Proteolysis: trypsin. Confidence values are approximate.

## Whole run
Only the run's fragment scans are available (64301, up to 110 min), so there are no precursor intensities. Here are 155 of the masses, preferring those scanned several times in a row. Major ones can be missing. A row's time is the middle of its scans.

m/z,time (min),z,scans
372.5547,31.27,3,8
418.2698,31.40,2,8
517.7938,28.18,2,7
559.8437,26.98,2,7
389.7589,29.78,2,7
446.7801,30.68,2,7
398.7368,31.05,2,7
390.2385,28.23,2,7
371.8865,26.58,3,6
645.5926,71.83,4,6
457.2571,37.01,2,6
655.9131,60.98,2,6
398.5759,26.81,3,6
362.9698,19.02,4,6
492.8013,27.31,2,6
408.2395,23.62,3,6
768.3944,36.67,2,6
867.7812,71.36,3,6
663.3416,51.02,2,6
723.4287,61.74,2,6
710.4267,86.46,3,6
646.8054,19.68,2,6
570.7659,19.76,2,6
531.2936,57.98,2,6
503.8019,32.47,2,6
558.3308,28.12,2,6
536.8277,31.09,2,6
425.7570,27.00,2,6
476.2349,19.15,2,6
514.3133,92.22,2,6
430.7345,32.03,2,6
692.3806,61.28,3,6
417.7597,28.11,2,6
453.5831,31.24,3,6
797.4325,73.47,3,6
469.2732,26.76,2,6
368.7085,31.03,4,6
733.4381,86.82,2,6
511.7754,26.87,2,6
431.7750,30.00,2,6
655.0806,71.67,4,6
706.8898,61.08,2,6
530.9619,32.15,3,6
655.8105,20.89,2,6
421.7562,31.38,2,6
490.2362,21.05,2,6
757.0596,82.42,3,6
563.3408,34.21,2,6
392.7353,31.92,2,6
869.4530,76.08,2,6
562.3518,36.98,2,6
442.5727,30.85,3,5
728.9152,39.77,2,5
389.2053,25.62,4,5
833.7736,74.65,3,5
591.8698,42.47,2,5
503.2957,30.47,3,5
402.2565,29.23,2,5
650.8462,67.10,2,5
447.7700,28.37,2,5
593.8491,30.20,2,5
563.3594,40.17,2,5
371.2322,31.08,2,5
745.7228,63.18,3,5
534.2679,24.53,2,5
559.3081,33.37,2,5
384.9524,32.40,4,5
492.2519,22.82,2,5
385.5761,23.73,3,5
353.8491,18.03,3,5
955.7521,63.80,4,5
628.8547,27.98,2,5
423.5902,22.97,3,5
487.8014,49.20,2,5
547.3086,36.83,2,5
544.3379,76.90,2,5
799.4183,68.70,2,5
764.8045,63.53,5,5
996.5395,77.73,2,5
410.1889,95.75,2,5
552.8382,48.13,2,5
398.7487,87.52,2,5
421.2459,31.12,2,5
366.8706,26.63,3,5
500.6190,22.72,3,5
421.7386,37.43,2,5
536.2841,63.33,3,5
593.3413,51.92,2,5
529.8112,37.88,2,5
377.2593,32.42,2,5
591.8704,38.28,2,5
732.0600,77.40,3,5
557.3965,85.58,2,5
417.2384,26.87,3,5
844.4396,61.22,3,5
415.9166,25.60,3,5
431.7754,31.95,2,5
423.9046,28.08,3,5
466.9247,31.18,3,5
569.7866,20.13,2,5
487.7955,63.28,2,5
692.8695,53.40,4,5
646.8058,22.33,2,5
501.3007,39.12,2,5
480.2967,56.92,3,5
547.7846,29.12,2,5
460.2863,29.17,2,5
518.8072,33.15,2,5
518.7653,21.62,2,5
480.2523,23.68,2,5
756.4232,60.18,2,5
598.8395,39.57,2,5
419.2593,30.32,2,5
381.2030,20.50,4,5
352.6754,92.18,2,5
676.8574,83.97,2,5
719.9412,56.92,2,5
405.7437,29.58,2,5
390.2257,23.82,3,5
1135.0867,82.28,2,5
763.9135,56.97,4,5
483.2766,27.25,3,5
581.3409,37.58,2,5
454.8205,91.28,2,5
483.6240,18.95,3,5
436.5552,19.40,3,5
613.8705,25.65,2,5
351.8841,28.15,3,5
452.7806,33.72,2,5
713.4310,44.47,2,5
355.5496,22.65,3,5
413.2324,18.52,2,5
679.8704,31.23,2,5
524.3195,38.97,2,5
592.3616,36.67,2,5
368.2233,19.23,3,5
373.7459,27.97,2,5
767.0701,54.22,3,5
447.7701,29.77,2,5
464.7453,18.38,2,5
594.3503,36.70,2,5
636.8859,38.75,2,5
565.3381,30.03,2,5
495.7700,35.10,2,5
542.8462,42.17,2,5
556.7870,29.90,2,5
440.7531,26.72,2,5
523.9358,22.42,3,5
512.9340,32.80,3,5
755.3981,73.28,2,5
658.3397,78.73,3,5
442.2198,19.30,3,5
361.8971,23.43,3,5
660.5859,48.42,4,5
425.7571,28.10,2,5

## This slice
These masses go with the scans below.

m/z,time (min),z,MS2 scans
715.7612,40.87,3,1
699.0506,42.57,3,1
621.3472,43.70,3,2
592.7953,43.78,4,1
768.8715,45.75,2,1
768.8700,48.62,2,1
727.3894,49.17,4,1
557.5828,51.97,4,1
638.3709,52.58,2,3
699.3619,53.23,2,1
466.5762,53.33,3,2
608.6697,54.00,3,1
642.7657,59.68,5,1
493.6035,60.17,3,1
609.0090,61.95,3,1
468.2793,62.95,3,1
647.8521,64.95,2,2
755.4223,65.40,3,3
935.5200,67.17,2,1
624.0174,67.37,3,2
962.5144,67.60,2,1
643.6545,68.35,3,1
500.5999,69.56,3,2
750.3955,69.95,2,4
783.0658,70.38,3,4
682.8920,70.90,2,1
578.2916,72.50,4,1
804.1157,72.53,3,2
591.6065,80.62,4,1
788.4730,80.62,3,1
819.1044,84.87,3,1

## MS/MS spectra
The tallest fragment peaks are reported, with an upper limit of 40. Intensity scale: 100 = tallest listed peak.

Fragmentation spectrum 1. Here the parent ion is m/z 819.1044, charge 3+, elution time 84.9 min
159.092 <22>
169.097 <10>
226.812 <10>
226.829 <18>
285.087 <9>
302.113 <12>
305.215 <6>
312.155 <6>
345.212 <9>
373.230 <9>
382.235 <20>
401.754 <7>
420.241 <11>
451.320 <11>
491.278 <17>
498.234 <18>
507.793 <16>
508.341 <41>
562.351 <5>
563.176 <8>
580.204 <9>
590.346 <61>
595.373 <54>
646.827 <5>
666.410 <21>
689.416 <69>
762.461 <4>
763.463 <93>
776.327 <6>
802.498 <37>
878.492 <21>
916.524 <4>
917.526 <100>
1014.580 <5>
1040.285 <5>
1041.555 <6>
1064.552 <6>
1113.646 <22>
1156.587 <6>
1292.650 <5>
Annotated peaks: y1 +K(+304.21) at 451.320; y2 +G at 508.341; y3 +S at 595.373; y4 +A at 666.410; y5 +P at 763.463; y5^2+ at 382.235; y6 +D at 878.492; y7 +Y at 1041.555; y8 +D at 1156.587; b1 +(+304.21)-D at 420.241; b2 +A at 491.278; b3 +V at 590.346; b4 +V at 689.416; b5 +I at 802.498; b6 +D at 917.526; b7 +P at 1014.580; b8 +V at 1113.646; y5-H2O^2+ at 373.230; a3 at 562.351; internal PA at 169.097; internal WD at 302.113; internal DPV at 312.155; internal DPVW at 498.234; internal WDYD at 580.204; internal PVWDYD at 776.327; imm W at 159.092; cleaved tag at 305.215
First choice: (+304.21)-DAVVIDPVWDYDPASGK(+304.21) (confidence 99%)

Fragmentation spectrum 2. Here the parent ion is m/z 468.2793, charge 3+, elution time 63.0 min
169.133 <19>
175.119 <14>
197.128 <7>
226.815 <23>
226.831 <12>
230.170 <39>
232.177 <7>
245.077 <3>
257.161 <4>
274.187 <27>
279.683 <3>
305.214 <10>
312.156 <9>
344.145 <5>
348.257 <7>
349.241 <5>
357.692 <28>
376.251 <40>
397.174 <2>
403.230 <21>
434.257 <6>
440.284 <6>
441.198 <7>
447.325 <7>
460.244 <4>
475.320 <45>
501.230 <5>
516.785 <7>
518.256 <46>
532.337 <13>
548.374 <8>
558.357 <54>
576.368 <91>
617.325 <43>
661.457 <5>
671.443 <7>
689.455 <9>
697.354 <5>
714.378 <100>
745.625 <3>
Annotated peaks: y1 +R at 175.119; y2 +V at 274.187; y3 +E at 403.230; y4 +D at 518.256; y5 +V at 617.325; y6 +P at 714.378; y6^2+ at 357.692; b1 +(+304.21)-A at 376.251; b2 +V at 475.320; b3 +T at 576.368; b4 +I at 689.455; y2-NH3 at 257.161; y4-NH3 at 501.230; y6-NH3 at 697.354; b3-H2O at 558.357; b4-H2O at 671.443; a1 at 348.257; a2 at 447.325; a3 at 548.374; a4 at 661.457; internal PV-CO at 169.133; internal PV at 197.128; internal DE at 245.077; internal PVD at 312.156; internal VDE at 344.145; internal PVDE at 441.198; cleaved tag at 305.214
First choice: (+304.21)-AVTIPVDEVR (confidence 99%)

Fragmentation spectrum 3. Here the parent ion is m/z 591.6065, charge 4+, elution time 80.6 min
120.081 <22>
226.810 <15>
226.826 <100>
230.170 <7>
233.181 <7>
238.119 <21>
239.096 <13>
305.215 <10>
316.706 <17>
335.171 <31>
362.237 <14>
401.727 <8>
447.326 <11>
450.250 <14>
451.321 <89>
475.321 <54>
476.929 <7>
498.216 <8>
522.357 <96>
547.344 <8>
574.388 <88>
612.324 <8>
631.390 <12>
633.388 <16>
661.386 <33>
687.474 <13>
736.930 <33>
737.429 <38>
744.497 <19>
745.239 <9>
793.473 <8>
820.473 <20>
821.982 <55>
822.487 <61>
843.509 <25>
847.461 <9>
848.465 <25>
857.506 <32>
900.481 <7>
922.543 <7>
Annotated peaks: y1 +K(+304.21) at 451.321; y2 +A at 522.357; b1 +(+304.21)-G at 362.237; b2 +I at 475.321; b3 +V at 574.388; b4 +L at 687.474; b5 +G at 744.497; b11^2+ at 736.930; b12^2+ +L at 793.473; b13^2+ +G at 821.982; b14^2+ +A at 857.506; y3-NH3 at 633.388; a2 at 447.326; imm F at 120.081; cleaved tag at 305.215; b11^2+ isotope at 737.429; b13^2+ isotope at 822.487
First choice: (+304.21)-GIVLGFNVRPDLGAQAK(+304.21) (confidence 90%) or (+304.21)-GIVIGFNVRPDLGAQAK(+304.21) (confidence 5%)
The sequence fits with Ile and with Leu.

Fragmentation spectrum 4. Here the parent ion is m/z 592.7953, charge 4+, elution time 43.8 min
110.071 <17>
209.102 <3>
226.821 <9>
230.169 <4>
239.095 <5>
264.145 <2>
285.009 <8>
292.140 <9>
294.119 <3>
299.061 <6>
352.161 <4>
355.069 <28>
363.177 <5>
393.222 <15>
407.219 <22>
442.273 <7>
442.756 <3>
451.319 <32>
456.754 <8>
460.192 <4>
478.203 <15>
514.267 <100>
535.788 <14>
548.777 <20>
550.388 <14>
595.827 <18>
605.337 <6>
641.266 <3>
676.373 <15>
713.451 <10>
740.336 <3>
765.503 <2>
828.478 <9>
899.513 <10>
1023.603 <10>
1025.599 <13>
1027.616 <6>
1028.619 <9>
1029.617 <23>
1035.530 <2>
Annotated peaks: none
First choice: unidentified

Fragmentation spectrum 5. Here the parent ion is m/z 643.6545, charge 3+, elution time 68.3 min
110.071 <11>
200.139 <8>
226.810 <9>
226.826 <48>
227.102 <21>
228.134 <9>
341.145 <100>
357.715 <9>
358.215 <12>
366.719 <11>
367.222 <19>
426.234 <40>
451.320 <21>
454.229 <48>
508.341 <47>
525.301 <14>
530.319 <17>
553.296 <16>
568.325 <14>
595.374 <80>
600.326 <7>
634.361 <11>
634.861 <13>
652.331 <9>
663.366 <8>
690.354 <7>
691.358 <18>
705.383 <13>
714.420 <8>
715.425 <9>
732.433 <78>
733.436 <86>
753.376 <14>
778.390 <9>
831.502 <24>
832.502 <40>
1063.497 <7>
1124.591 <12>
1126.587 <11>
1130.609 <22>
Annotated peaks: y4 at 568.325; y5 +H at 705.383; y8 +DNE at 1063.497; b3 +(+304.21)-MTD at 652.331; b4 +T at 753.376; imm H at 110.071
First choice: (+304.21)-MTDTIDNEHFFVR (confidence 90%)

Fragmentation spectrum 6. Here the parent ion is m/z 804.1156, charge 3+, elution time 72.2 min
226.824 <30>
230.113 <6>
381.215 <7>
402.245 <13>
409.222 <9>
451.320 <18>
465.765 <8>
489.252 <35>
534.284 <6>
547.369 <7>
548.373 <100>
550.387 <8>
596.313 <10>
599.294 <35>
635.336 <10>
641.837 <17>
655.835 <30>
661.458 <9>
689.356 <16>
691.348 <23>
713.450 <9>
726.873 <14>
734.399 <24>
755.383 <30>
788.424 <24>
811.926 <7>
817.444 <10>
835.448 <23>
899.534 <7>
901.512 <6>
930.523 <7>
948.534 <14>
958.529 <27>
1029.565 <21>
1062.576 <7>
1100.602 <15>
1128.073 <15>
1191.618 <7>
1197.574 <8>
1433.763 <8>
Annotated peaks: y1 +K(+304.21) at 451.320; y2 +P at 548.373; y3 +I at 661.458; b3 +(+304.21)-GGD at 534.284; b4 +T at 635.336; b5 +V at 734.399; b6 +T at 835.448; b7 +L at 948.534; b8 +N at 1062.576; b9 +E at 1191.618; b6-H2O at 817.444; b7-H2O at 930.523
First choice: (+304.21)-GGDTVTLNETDLTQIPK(+304.21) (confidence 99%)
Likely interfering peptide: (+304.21)-RANDTDYGLAAGIVTADLNR/3 at m/z 804.09, with y3 at 402.245; y6 at 689.356; y7 at 788.424; y8 at 901.512; y9 at 958.529; y10 at 1029.565; y11 at 1100.602

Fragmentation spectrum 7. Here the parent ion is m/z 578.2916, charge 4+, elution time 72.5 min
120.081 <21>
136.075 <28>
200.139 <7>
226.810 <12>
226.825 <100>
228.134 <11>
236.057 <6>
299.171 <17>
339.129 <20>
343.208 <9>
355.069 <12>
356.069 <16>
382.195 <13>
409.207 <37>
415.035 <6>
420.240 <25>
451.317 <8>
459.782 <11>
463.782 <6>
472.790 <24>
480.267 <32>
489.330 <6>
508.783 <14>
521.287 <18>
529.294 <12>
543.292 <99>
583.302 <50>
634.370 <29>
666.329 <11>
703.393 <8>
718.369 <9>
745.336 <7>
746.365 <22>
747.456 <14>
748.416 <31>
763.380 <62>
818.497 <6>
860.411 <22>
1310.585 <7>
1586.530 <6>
Annotated peaks: y3 +PAR at 343.208; y4 +H at 480.267; y6 +AD at 666.329; y7 +P at 763.380; y7^2+ at 382.195; b1 +(+304.21)-D at 420.240; b2 +Y at 583.302; b3 +Y at 746.365; b4 +N at 860.411; y10-H2O^2+ at 543.292; a3 at 718.369; internal LN-CO at 200.139; internal LN at 228.134; internal ALN at 299.171; imm F at 120.081; imm Y at 136.075
First choice: (+304.21)-DYYNFEALNIPADHPAR (confidence 99%)

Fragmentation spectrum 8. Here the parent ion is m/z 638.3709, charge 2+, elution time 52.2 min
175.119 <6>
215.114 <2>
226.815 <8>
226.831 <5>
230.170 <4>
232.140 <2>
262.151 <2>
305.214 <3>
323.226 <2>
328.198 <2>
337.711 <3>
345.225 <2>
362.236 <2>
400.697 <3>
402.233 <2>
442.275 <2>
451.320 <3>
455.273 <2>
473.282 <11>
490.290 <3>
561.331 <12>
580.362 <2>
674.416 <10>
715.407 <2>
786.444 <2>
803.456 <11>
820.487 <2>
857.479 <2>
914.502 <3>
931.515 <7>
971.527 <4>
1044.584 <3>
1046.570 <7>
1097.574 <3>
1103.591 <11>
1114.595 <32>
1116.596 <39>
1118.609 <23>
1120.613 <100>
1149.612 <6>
Annotated peaks: y1 +R at 175.119; y2 +G at 232.140; y3 +L at 345.225; y4 +Q at 473.282; y6 +LE at 715.407; y7 +A at 786.444; y8 +A at 857.479; y9 +G at 914.502; b1 +(+304.21)-G at 362.236; b3 +GA at 490.290; b4 +A at 561.331; b5 +L at 674.416; b6 +E at 803.456; b7 +Q at 931.515; y2-NH3 at 215.114; y3-NH3 at 328.198; y4-H2O at 455.273; cleaved tag at 305.214
First choice: (+304.21)-GGAALEQLGR (confidence 99%)

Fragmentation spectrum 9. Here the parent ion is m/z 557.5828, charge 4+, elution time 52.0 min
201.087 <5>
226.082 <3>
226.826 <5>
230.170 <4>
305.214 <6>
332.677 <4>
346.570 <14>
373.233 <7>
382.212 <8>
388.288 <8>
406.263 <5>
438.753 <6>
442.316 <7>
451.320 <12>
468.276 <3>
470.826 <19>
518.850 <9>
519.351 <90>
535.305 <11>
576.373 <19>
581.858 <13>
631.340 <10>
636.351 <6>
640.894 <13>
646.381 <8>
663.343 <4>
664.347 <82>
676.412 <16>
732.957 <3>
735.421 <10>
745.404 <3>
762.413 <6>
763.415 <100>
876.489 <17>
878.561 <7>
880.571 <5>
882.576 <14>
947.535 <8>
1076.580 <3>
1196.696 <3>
Annotated peaks: y1 +K(+304.21) at 451.320; y2^2+ +K(+304.21) at 442.316; y3^2+ +G at 470.826; y4^2+ +P at 519.351; y4^3+ at 346.570; y5^2+ +N at 576.373; y6^2+ +E at 640.894; y7^2+ +A at 676.412; y8^2+ +I at 732.957; b1 +(+304.21)-T at 406.263; b2 +E at 535.305; b3 +E at 664.347; b4 +V at 763.415; b6 +IA at 947.535; b7 +E at 1076.580; b4-H2O at 745.404; a3 at 636.351; a4 at 735.421; internal AE at 201.087; cleaved tag at 305.214
First choice: (+304.21)-TEEVIAENPGK(+304.21)K(+304.21) (confidence 99%)

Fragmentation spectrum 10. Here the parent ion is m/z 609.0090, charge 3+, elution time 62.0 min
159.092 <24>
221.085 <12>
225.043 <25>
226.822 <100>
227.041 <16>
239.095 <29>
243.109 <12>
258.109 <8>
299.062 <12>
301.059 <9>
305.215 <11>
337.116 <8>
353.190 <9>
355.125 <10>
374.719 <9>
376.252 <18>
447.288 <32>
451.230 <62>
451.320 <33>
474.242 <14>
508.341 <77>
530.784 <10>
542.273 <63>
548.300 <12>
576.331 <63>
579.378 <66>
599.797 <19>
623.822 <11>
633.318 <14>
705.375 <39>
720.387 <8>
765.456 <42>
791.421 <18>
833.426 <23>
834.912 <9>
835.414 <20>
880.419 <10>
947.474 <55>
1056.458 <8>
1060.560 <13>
Annotated peaks: y1 +K(+304.21) at 451.320; y2 +G at 508.341; y3 +A at 579.378; y4 +W at 765.456; b1 +(+304.21)-A at 376.252; b2 +A at 447.288; b3 +E at 576.331; b4 +E at 705.375; b5 +Q at 833.426; b6 +N at 947.474; b7 +I at 1060.560; y4-NH3^2+ at 374.719; internal QN at 243.109; internal EQ at 258.109; internal QNIW at 542.273; imm W at 159.092; cleaved tag at 305.215
First choice: (+304.21)-AAEEQNIWAGK(+304.21) (confidence 99%)

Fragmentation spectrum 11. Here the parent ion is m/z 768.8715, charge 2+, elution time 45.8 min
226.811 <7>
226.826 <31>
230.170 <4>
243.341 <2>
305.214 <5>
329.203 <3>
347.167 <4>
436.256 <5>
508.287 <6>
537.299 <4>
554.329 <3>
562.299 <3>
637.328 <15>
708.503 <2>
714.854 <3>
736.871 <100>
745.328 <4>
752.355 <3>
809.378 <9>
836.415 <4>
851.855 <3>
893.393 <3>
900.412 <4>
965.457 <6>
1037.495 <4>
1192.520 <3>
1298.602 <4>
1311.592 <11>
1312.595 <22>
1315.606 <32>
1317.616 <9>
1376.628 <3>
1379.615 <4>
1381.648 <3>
Annotated peaks: y4 at 508.287; y5 +E at 637.328; y6 +D at 752.355; b1 +(+304.21)-M at 436.256; b2 +T at 537.299; b5 +TM(+15.99)D at 900.412; b7 +EY at 1192.520; y9-CH4SO at 1037.495; b5-CH4SO at 836.415; b6-CH4SO at 965.457; p-CH4SO^2+ at 736.871; cleaved tag at 305.214
First choice: (+304.21)-MTTM(+15.99)DEYVAR (confidence 90%)

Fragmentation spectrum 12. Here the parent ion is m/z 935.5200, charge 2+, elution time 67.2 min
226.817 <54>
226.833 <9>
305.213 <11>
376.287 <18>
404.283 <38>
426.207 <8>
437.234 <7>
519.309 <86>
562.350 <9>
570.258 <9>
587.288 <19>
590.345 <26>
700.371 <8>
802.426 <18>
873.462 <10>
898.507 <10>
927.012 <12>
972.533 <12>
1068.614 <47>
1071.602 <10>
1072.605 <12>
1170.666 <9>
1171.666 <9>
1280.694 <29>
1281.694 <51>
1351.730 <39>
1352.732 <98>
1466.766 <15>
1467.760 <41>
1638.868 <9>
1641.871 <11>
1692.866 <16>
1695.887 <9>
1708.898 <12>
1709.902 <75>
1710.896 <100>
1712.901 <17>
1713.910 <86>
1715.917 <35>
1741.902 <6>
Annotated peaks: y6 at 587.288; y7 +I at 700.371; y9 +VV at 898.507; y11 +AV at 1068.614; y13 +PD at 1280.694; y14 +A at 1351.730; y15 +D at 1466.766; b1 +(+304.21)-V at 404.283; b2 +D at 519.309; b3 +A at 590.345; b5 +PD at 802.426; b6 +A at 873.462; b7 +V at 972.533; b8 +V at 1071.602; b9 +V at 1170.666; y4-NH3 at 426.207; y6-NH3 at 570.258; a1 at 376.287; a3 at 562.350; p-NH3^2+ at 927.012; cleaved tag at 305.213; b8 isotope at 1072.605; b9 isotope at 1171.666
First choice: (+304.21)-VDAPDAVVVIGSGPNR (confidence 99%)

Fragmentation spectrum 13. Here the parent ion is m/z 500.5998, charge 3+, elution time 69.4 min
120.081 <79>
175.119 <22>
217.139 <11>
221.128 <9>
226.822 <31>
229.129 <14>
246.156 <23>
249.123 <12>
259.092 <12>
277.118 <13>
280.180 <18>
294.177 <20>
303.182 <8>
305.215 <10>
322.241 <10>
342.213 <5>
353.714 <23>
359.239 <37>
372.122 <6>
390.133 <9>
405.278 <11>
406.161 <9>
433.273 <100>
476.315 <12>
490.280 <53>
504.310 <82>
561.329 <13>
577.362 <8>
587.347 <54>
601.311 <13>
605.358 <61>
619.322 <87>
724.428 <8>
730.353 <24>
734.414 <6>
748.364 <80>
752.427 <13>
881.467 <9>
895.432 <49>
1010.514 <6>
Annotated peaks: y1 +R at 175.119; y2 +A at 246.156; y3 +I at 359.239; y4 +M at 490.280; y5 +E at 619.322; y6 +E at 748.364; y7 +F at 895.432; b1 +(+304.21)-Q at 433.273; b2 +A at 504.310; b3 +T at 605.358; b4 +F at 752.427; b5 +E at 881.467; b6 +E at 1010.514; y2-NH3 at 229.129; y3-NH3 at 342.213; y5-H2O at 601.311; y6-H2O at 730.353; b3-H2O at 587.347; b4-H2O at 734.414; a1 at 405.278; a2 at 476.315; a3 at 577.362; a4 at 724.428; internal TF-CO at 221.128; internal TF at 249.123; internal EE at 259.092; internal FE at 277.118; internal EEM-H2O at 372.122; internal EEM at 390.133; internal FEE at 406.161; imm F at 120.081; cleaved tag at 305.215
First choice: (+304.21)-QATFEEMIAR (confidence 99%)

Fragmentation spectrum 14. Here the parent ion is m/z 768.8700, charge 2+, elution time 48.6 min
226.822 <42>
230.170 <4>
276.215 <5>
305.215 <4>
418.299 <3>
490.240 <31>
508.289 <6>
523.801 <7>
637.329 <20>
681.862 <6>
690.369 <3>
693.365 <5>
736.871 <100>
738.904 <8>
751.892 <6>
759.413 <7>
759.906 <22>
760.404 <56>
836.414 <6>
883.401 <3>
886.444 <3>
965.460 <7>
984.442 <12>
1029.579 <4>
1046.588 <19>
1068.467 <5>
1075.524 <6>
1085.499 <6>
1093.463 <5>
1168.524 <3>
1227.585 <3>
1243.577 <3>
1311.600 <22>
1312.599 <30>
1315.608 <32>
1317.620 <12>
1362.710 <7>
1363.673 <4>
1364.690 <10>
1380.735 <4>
Annotated peaks: y4 at 508.289; y5 +E at 637.329; y7 +MD at 883.401; y8 +T at 984.442; y9 +T at 1085.499; y9-NH3 at 1068.467; b5-CH4SO at 836.414; b6-CH4SO at 965.460; b8-CH4SO at 1227.585; p-CH4SO^2+ at 736.871; cleaved tag at 305.215
First choice: (+304.21)-M(+15.99)TTMDEYVAR (confidence 90%)

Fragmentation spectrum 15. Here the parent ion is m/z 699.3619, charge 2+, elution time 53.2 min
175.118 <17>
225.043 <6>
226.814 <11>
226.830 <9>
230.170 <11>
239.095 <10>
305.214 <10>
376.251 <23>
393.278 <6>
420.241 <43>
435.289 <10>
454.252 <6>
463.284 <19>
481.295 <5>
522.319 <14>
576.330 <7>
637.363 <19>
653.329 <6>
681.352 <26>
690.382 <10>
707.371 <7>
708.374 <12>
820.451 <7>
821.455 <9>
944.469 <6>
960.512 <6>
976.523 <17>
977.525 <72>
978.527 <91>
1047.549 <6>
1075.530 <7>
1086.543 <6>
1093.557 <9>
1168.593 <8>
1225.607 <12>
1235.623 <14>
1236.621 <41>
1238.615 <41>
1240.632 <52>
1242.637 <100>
Annotated peaks: y1 +R at 175.118; y4 +AAH at 454.252; b1 +(+304.21)-D at 420.241; b5 at 944.469; b7 +AA at 1086.543; cleaved tag at 305.214
First choice: (+304.21)-DFTFEAAHR (confidence 90%)

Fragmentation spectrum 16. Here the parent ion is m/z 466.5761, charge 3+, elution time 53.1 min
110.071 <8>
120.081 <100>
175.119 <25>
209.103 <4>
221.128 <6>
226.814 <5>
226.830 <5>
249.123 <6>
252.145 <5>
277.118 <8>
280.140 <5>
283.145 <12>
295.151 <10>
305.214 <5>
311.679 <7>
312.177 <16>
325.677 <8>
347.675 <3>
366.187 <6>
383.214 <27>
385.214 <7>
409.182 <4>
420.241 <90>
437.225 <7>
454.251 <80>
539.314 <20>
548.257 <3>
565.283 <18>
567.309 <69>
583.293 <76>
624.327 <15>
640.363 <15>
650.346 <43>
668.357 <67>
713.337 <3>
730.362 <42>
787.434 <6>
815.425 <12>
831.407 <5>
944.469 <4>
The same neutral mass as scan 15, at another charge and at about the same time. Shared peaks include that scan's b1, b5, y1 and y4.
Annotated peaks: y1 +R at 175.119; y2 +H at 312.177; y3 +A at 383.214; y4 +A at 454.251; y5 +E at 583.293; y6 +F at 730.362; y7 +T at 831.407; b1 +(+304.21)-D at 420.241; b2 +F at 567.309; b3 +T at 668.357; b4 +F at 815.425; b5 +E at 944.469; y2-NH3 at 295.151; y3-NH3 at 366.187; y4-NH3 at 437.225; y5-H2O at 565.283; y5-H2O^2+ at 283.145; y6-NH3 at 713.337; b3-H2O at 650.346; a2 at 539.314; a3 at 640.363; a4 at 787.434; internal AH at 209.103; internal FT-CO at 221.128; internal FT at 249.123; internal FE at 277.118; internal AAH at 280.140; internal EAAH at 409.182; imm H at 110.071; imm F at 120.081; cleaved tag at 305.214
First choice: (+304.21)-DFTFEAAHR (confidence 99%)

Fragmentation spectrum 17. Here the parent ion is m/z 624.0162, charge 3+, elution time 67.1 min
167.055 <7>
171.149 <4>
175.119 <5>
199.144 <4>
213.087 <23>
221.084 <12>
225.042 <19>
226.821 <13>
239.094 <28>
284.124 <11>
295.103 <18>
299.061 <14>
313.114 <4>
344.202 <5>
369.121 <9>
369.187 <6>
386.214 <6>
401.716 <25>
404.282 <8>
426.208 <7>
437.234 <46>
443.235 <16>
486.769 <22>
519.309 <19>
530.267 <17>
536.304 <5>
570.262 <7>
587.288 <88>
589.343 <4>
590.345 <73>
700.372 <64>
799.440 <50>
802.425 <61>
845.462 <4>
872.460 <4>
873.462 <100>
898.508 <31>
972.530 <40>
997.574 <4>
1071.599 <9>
Same neutral mass as scan 12, in a different charge state and at about the same time. The peaks in common include that scan's b3, b5, b6, b7, b8, y6, y7 and y9.
Annotated peaks: y1 +R at 175.119; y3 +PN at 386.214; y4 +G at 443.235; y5 +S at 530.267; y6 +G at 587.288; y7 +I at 700.372; y8 +V at 799.440; y9 +V at 898.508; y10 +V at 997.574; b1 +(+304.21)-V at 404.282; b2 +D at 519.309; b3 +A at 590.345; b5 +PD at 802.425; b6 +A at 873.462; b7 +V at 972.530; b8 +V at 1071.599; y3-NH3 at 369.187; y4-NH3 at 426.208; y6-NH3 at 570.262; a6 at 845.462; internal VV-CO at 171.149; internal VV at 199.144; internal PD at 213.087; internal DAP at 284.124
First choice: (+304.21)-VDAPDAVVVIGSGPNR (confidence 99%)

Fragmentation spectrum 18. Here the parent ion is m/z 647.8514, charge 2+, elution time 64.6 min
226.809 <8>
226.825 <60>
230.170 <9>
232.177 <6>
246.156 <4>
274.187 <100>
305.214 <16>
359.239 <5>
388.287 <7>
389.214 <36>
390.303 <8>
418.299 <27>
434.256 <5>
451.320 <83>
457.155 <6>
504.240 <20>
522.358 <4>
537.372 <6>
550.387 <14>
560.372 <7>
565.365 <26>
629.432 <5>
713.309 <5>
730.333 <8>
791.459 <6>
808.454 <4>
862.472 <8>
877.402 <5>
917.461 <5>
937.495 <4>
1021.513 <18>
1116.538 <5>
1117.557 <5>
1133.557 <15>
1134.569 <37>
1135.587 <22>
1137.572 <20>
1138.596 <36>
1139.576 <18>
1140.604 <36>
Annotated peaks: y2 +VR at 274.187; y3 +D at 389.214; y4 +N(+0.98) at 504.240; y6 +PE at 730.333; y7 +F at 877.402; b1 +(+304.21)-L at 418.299; b2 +F at 565.365; b4 +PE at 791.459; b6 +N(+0.98)D at 1021.513; y6-NH3 at 713.309; a1 at 390.303; a2 at 537.372; internal PEN(+0.98)D at 457.155; cleaved tag at 305.214
First choice: (+304.21)-LFPEN(+0.98)DVR (confidence 99%)

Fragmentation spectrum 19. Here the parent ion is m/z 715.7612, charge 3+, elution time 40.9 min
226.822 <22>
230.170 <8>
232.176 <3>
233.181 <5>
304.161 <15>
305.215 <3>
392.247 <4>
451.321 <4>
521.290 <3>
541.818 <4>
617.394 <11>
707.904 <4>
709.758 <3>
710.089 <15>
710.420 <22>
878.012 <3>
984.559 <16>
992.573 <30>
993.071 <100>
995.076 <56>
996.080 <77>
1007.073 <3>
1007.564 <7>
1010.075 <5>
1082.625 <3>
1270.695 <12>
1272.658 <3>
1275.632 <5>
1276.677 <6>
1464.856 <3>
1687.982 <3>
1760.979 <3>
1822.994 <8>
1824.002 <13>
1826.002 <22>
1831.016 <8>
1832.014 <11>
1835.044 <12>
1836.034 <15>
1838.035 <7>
Annotated peaks: y2 +ER at 304.161; b1 +(+304.21)-S at 392.247; b2 +E at 521.290; b4 +K(+304.21)E at 1082.625; b4^2+ at 541.818; p-H2O^3+ at 709.758; p-NH3^3+ at 710.089; cleaved tag at 305.215; p-NH3^3+ isotope at 710.420
First choice: (+304.21)-SEK(+304.21)EVVK(+304.21)EER (confidence 90%)

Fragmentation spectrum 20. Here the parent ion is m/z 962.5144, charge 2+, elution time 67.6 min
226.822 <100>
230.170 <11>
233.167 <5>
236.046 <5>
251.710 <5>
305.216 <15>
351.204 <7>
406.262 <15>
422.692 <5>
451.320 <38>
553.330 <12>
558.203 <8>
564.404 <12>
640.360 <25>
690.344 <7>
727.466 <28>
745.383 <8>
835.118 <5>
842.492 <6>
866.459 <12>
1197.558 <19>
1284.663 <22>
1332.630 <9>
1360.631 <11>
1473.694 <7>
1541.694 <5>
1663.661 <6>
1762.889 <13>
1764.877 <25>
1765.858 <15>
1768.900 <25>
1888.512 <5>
Annotated peaks: y1 +K(+304.21) at 451.320; y2 +L at 564.404; y3 +Y at 727.466; y4 +D at 842.492; y8 at 1284.663; b1 +(+304.21)-T at 406.262; b2 +F at 553.330; b3 +S at 640.360; b5 +PE at 866.459; b8 +SED at 1197.558; b9 +Y at 1360.631; b10 +L at 1473.694; a9 at 1332.630; internal PESED at 558.203; cleaved tag at 305.216
First choice: (+304.21)-TFSPESEDYLK(+304.21) (confidence 99%)

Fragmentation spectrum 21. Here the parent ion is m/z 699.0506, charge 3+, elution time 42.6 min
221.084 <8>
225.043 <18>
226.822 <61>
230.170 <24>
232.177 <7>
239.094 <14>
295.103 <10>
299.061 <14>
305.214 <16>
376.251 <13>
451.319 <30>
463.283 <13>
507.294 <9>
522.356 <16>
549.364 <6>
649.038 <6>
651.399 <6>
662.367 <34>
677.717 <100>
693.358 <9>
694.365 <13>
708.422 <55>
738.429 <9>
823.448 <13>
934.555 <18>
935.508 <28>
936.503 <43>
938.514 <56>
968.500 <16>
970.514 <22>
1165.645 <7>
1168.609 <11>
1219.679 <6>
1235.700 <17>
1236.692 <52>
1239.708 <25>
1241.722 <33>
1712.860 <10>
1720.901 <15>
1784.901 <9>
Annotated peaks: y1 +K(+304.21) at 451.319; y2 +A at 522.356; y3 +E at 651.399; y4 +G at 708.422; y5 +N(+0.98) at 823.448; b1 +(+304.21)-A at 376.251; b2 +M at 507.294; b4 +GE at 693.358; b7^2+ +M(+15.99)K(+304.21)N(+0.98) at 694.365; p-CH4SO^3+ at 677.717; cleaved tag at 305.214
First choice: (+304.21)-AMGEM(+15.99)K(+304.21)N(+0.98)GEAK(+304.21) (confidence 99%)

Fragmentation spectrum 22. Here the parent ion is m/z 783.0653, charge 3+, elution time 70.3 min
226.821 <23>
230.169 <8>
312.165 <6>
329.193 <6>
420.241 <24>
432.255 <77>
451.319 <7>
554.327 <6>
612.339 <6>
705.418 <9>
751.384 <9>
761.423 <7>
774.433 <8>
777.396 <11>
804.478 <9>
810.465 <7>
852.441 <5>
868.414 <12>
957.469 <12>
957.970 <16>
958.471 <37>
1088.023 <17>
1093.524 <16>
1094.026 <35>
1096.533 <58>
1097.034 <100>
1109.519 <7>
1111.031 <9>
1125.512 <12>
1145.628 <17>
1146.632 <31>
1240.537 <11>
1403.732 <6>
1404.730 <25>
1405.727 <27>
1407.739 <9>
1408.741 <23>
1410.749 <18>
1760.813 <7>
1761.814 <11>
Annotated peaks: y4 at 432.255; y8 at 868.414; y10 +QE at 1125.512; y11 +D at 1240.537; y17^2+ at 957.469; b5 at 804.478; b7^2+ +FR at 554.327; b14^2+ at 958.471; p-NH3^3+ at 777.396; y17^2+ isotope at 957.970
First choice: (+304.21)-EGLTVFRDQEFSSDLGSR (confidence 90%)

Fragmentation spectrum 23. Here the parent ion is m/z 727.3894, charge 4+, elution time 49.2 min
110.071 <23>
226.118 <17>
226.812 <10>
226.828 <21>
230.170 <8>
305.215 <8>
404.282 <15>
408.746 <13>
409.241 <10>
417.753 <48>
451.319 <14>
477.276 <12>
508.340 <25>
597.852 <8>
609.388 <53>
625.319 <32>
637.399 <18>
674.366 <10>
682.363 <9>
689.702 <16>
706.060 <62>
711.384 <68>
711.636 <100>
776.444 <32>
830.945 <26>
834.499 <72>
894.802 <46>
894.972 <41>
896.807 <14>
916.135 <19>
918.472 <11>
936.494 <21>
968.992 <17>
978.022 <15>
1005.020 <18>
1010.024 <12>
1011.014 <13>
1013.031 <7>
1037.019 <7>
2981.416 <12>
Annotated peaks: y1 +K(+304.21) at 451.319; y2 +G at 508.340; y3 +T at 609.388; y5 +PQ at 834.499; y5^2+ at 417.753; b1 +(+304.21)-V at 404.282; b5 at 776.444; b9^2+ at 625.319; b13^2+ at 830.945; b14^2+ +Q at 894.972; b16^2+ +M(+15.99)H at 1037.019; y5-H2O^2+ at 408.746; y5-NH3^2+ at 409.241; y6-H2O^2+ at 477.276; p-CH4SO^4+ at 711.384; internal PQ at 226.118; imm H at 110.071; cleaved tag at 305.215; p-CH4SO^4+ isotope at 711.636
First choice: (+304.21)-VVASDDRSDIQGLQM(+15.99)HPQTGK(+304.21) (confidence 90%)

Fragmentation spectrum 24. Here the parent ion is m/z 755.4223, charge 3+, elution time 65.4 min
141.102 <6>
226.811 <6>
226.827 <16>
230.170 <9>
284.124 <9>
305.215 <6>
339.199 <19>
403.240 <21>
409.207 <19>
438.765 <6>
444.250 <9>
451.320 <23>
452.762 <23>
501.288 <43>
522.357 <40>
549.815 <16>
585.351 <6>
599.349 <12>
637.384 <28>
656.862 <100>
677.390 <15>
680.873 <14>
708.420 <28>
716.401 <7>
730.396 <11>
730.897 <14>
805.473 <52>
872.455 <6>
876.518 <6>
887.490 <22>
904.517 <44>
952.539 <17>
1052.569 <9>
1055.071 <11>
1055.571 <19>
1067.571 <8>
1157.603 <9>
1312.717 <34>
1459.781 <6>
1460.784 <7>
Annotated peaks: y1 +K(+304.21) at 451.320; y2 +A at 522.357; y3 +D at 637.384; y4 +A at 708.420; y5 +P at 805.473; y5^2+ at 403.240; y6 +F at 952.539; y7 +D at 1067.571; y10^2+ +PPV at 680.873; b3 +(+304.21)-RTD at 677.390; b3^2+ at 339.199; b5 +LN at 904.517; b5^2+ at 452.762; b6^2+ +P at 501.288; b7^2+ +P at 549.815; b8^2+ +V at 599.349; b9 +D at 1312.717; b9^2+ at 656.862; b10 +F at 1459.781; b10^2+ at 730.396; b5-NH3 at 887.490; b5-NH3^2+ at 444.250; a5 at 876.518; internal PAD at 284.124; internal PPVD at 409.207; cleaved tag at 305.215; b10^2+ isotope at 730.897; b10 isotope at 1460.784
First choice: (+304.21)-RTDLNPPVDFPADAK(+304.21) (confidence 99%)

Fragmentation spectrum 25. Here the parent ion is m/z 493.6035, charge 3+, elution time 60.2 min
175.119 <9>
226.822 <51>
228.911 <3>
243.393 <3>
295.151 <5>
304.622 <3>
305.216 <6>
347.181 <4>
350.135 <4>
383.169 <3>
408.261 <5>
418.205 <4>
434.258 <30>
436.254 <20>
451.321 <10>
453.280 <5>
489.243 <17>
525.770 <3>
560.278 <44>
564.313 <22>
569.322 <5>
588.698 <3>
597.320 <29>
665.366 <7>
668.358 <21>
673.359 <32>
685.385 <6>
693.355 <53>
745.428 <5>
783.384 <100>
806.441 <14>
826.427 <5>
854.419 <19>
Annotated peaks: y1 +R at 175.119; y3 +QD at 418.205; y4 +A at 489.243; y5 +A at 560.278; y6 +I at 673.359; b1 +(+304.21)-M at 436.254; b2 +Q at 564.313; b3 +E at 693.355; b4 +I at 806.441; a1 at 408.261; a3 at 665.366; cleaved tag at 305.216
First choice: (+304.21)-MQEIIAAQDR (confidence 99%)

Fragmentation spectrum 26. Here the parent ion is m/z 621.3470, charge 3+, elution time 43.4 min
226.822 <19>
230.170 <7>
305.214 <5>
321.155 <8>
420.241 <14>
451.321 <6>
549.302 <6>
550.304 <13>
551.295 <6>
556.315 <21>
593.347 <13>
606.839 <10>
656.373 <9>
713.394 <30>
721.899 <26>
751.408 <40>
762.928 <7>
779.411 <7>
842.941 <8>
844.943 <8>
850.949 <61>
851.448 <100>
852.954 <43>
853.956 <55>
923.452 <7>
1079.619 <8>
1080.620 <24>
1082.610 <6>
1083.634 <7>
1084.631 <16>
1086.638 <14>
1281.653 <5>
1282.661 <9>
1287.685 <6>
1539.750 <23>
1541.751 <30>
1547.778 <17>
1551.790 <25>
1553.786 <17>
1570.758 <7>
Annotated peaks: y4 at 551.295; y6 +TV at 751.408; y8 +GD at 923.452; y10^2+ +SK(+304.21) at 721.899; b1 +(+304.21)-D at 420.241; b5^2+ at 556.315; b6^2+ +T at 606.839; b7^2+ +V at 656.373; b8^2+ +N at 713.394; b9^2+ +V at 762.928; y2-NH3 at 321.155; cleaved tag at 305.214
First choice: (+304.21)-DSK(+304.21)GDTVNVYR (confidence 99%)

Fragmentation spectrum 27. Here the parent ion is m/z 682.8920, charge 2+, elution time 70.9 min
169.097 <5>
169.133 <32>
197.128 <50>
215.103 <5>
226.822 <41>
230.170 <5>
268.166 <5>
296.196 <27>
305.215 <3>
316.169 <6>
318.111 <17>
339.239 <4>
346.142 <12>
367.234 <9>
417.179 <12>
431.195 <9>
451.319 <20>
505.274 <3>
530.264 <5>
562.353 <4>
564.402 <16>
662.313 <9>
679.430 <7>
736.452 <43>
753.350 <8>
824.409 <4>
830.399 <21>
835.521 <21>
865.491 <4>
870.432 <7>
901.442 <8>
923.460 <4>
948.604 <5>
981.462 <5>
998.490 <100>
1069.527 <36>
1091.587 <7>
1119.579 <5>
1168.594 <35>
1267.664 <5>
Annotated peaks: y1 +K(+304.21) at 451.319; y2 +I at 564.402; y3 +D at 679.430; y4 +G at 736.452; y5 +V at 835.521; y6 +L at 948.604; b2 +VD at 215.103; b3 +M at 346.142; b4 +A at 417.179; b5 +L at 530.264; internal MAL at 316.169; internal DMA at 318.111; internal DMAL at 431.195; cleaved tag at 305.215
First choice: VDMALVGDIK(+304.21) (confidence 99%)

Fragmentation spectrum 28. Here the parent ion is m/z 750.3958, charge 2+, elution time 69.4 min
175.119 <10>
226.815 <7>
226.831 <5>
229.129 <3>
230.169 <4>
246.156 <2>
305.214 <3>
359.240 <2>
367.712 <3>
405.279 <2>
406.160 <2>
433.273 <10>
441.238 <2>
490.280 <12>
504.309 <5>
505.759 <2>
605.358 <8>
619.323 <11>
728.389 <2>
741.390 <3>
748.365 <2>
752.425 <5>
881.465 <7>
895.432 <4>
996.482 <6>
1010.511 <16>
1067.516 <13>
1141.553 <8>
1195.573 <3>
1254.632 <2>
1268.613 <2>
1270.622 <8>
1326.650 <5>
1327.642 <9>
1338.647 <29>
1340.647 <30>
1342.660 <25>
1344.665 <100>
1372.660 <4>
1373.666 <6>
The same neutral mass as scan 13, in a different charge state and at about the same time. The peaks in common include scan 13's b6, y1, y2, y3, y4, y5, y6 and y7.
Annotated peaks: y1 +R at 175.119; y2 +A at 246.156; y3 +I at 359.240; y4 +M at 490.280; y5 +E at 619.323; y6 +E at 748.365; y7 +F at 895.432; y8 +T at 996.482; y9 +A at 1067.516; b1 +(+304.21)-Q at 433.273; b2 +A at 504.309; b3 +T at 605.358; b4 +F at 752.425; b5 +E at 881.465; b6 +E at 1010.511; b7 +M at 1141.553; b8 +I at 1254.632; y2-NH3 at 229.129; a1 at 405.279; p-H2O^2+ at 741.390; internal FEE at 406.160; cleaved tag at 305.214
First choice: (+304.21)-QATFEEMIAR (confidence 99%)

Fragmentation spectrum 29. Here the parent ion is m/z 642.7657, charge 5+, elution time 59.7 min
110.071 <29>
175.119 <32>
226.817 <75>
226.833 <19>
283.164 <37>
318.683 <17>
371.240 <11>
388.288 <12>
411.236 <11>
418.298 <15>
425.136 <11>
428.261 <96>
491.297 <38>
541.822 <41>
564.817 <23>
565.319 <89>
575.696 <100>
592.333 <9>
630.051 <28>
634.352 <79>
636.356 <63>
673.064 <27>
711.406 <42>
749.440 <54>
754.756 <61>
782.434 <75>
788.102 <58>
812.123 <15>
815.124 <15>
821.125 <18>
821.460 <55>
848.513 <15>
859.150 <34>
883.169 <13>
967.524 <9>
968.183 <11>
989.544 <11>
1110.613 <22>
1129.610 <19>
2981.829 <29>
Annotated peaks: y1 +R at 175.119; y3 +PV at 371.240; y4 +G at 428.261; y5 +H at 565.319; y5^2+ at 283.164; y6 +A at 636.356; y6^2+ at 318.683; y7 +L at 749.440; y8 +V at 848.513; b3^2+ +(+304.21)-EK(+304.21)D at 491.297; b4^2+ +T at 541.822; b7^3+ +PIK(+304.21) at 575.696; b8^3+ +Y at 630.051; b9^3+ +E at 673.064; b10^3+ +D at 711.406; b12^3+ +ET at 788.102; b13^3+ +V at 821.125; y4-NH3 at 411.236; imm H at 110.071
First choice: (+304.21)-EK(+304.21)DTPIK(+304.21)YEDETVLAHGPVR (confidence 99%)

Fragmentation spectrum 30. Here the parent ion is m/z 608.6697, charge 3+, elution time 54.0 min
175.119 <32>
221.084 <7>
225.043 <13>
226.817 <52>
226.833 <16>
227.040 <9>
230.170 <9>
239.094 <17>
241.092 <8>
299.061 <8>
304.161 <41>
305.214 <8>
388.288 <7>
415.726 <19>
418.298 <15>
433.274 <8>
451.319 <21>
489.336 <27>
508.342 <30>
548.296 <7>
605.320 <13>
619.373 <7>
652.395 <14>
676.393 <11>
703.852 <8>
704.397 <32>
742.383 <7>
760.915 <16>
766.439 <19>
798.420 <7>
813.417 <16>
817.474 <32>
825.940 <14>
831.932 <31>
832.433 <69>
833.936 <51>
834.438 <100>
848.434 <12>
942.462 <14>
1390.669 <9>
Annotated peaks: y1 +R at 175.119; y2 +Q(+0.98) at 304.161; y7^2+ at 415.726; y12^2+ at 703.852; b1 +(+304.21)-I at 418.298; b2 +A at 489.336; b3 +Y at 652.395; b4 +N at 766.439; b11^2+ at 760.915; y6-NH3 at 742.383; y7-NH3 at 813.417; y8-NH3 at 942.462; cleaved tag at 305.214
First choice: (+304.21)-IAYNVEAARVEQ(+0.98)R (confidence 99%)

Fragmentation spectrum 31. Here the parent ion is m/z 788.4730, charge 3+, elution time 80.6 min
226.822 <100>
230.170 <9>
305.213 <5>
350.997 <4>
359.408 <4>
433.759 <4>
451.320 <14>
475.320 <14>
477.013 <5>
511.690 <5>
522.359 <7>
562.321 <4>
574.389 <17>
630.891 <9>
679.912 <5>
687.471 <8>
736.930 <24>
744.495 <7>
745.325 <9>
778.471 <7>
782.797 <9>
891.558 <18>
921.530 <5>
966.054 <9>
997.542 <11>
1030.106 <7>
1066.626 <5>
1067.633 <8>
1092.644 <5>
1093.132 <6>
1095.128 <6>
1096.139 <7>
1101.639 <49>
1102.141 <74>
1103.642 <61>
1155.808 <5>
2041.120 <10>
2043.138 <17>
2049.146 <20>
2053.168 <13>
The same neutral mass as scan 3, in a different charge state and at about the same time. Recurring here: that scan's b2, b3, b4, b5, b11^2+, y1 and y2.
Annotated peaks: y1 +K(+304.21) at 451.320; y2 +A at 522.359; y5 +GAQ at 778.471; y8 +PDL at 1103.642; y10^2+ +VR at 679.912; b2 +(+304.21)-GI at 475.320; b3 +V at 574.389; b4 +L at 687.471; b5 +G at 744.495; b6 +F at 891.558; b9^2+ +NVR at 630.891; b11^2+ +PD at 736.930; b15^2+ at 921.530; p-NH3^3+ at 782.797; cleaved tag at 305.213
First choice: (+304.21)-GIVLGFNVRPDLGAQAK(+304.21) (confidence 90%) or (+304.21)-GIVIGFNVRPDLGAQAK(+304.21) (confidence 5%)
The sequence fits with Ile and with Leu.

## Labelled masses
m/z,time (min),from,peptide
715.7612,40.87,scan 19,(+304.21)-SEK(+304.21)EVVK(+304.21)EER
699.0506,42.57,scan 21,(+304.21)-AMGEM(+15.99)K(+304.21)N(+0.98)GEAK(+304.21)
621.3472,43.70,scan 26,(+304.21)-DSK(+304.21)GDTVNVYR
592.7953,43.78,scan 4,no label
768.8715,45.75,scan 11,(+304.21)-MTTM(+15.99)DEYVAR
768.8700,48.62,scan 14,(+304.21)-M(+15.99)TTMDEYVAR
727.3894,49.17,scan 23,(+304.21)-VVASDDRSDIQGLQM(+15.99)HPQTGK(+304.21)
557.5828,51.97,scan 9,(+304.21)-TEEVIAENPGK(+304.21)K(+304.21)
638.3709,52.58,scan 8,(+304.21)-GGAALEQLGR
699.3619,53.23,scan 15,(+304.21)-DFTFEAAHR
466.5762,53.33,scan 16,(+304.21)-DFTFEAAHR
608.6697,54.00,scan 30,(+304.21)-IAYNVEAARVEQ(+0.98)R
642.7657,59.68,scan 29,(+304.21)-EK(+304.21)DTPIK(+304.21)YEDETVLAHGPVR
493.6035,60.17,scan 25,(+304.21)-MQEIIAAQDR
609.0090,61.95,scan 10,(+304.21)-AAEEQNIWAGK(+304.21)
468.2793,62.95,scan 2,(+304.21)-AVTIPVDEVR
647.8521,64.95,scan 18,(+304.21)-LFPEN(+0.98)DVR
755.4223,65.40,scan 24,(+304.21)-RTDLNPPVDFPADAK(+304.21)
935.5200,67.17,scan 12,(+304.21)-VDAPDAVVVIGSGPNR
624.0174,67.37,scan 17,(+304.21)-VDAPDAVVVIGSGPNR
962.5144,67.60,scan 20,(+304.21)-TFSPESEDYLK(+304.21)
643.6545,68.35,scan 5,(+304.21)-MTDTIDNEHFFVR
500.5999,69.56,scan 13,(+304.21)-QATFEEMIAR
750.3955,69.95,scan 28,(+304.21)-QATFEEMIAR
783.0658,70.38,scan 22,(+304.21)-EGLTVFRDQEFSSDLGSR
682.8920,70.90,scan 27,VDMALVGDIK(+304.21)
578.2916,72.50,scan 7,(+304.21)-DYYNFEALNIPADHPAR
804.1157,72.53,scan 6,(+304.21)-GGDTVTLNETDLTQIPK(+304.21)
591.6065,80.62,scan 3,(+304.21)-GIVLGFNVRPDLGAQAK(+304.21)
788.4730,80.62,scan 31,(+304.21)-GIVLGFNVRPDLGAQAK(+304.21)
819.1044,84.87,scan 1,(+304.21)-DAVVIDPVWDYDPASGK(+304.21)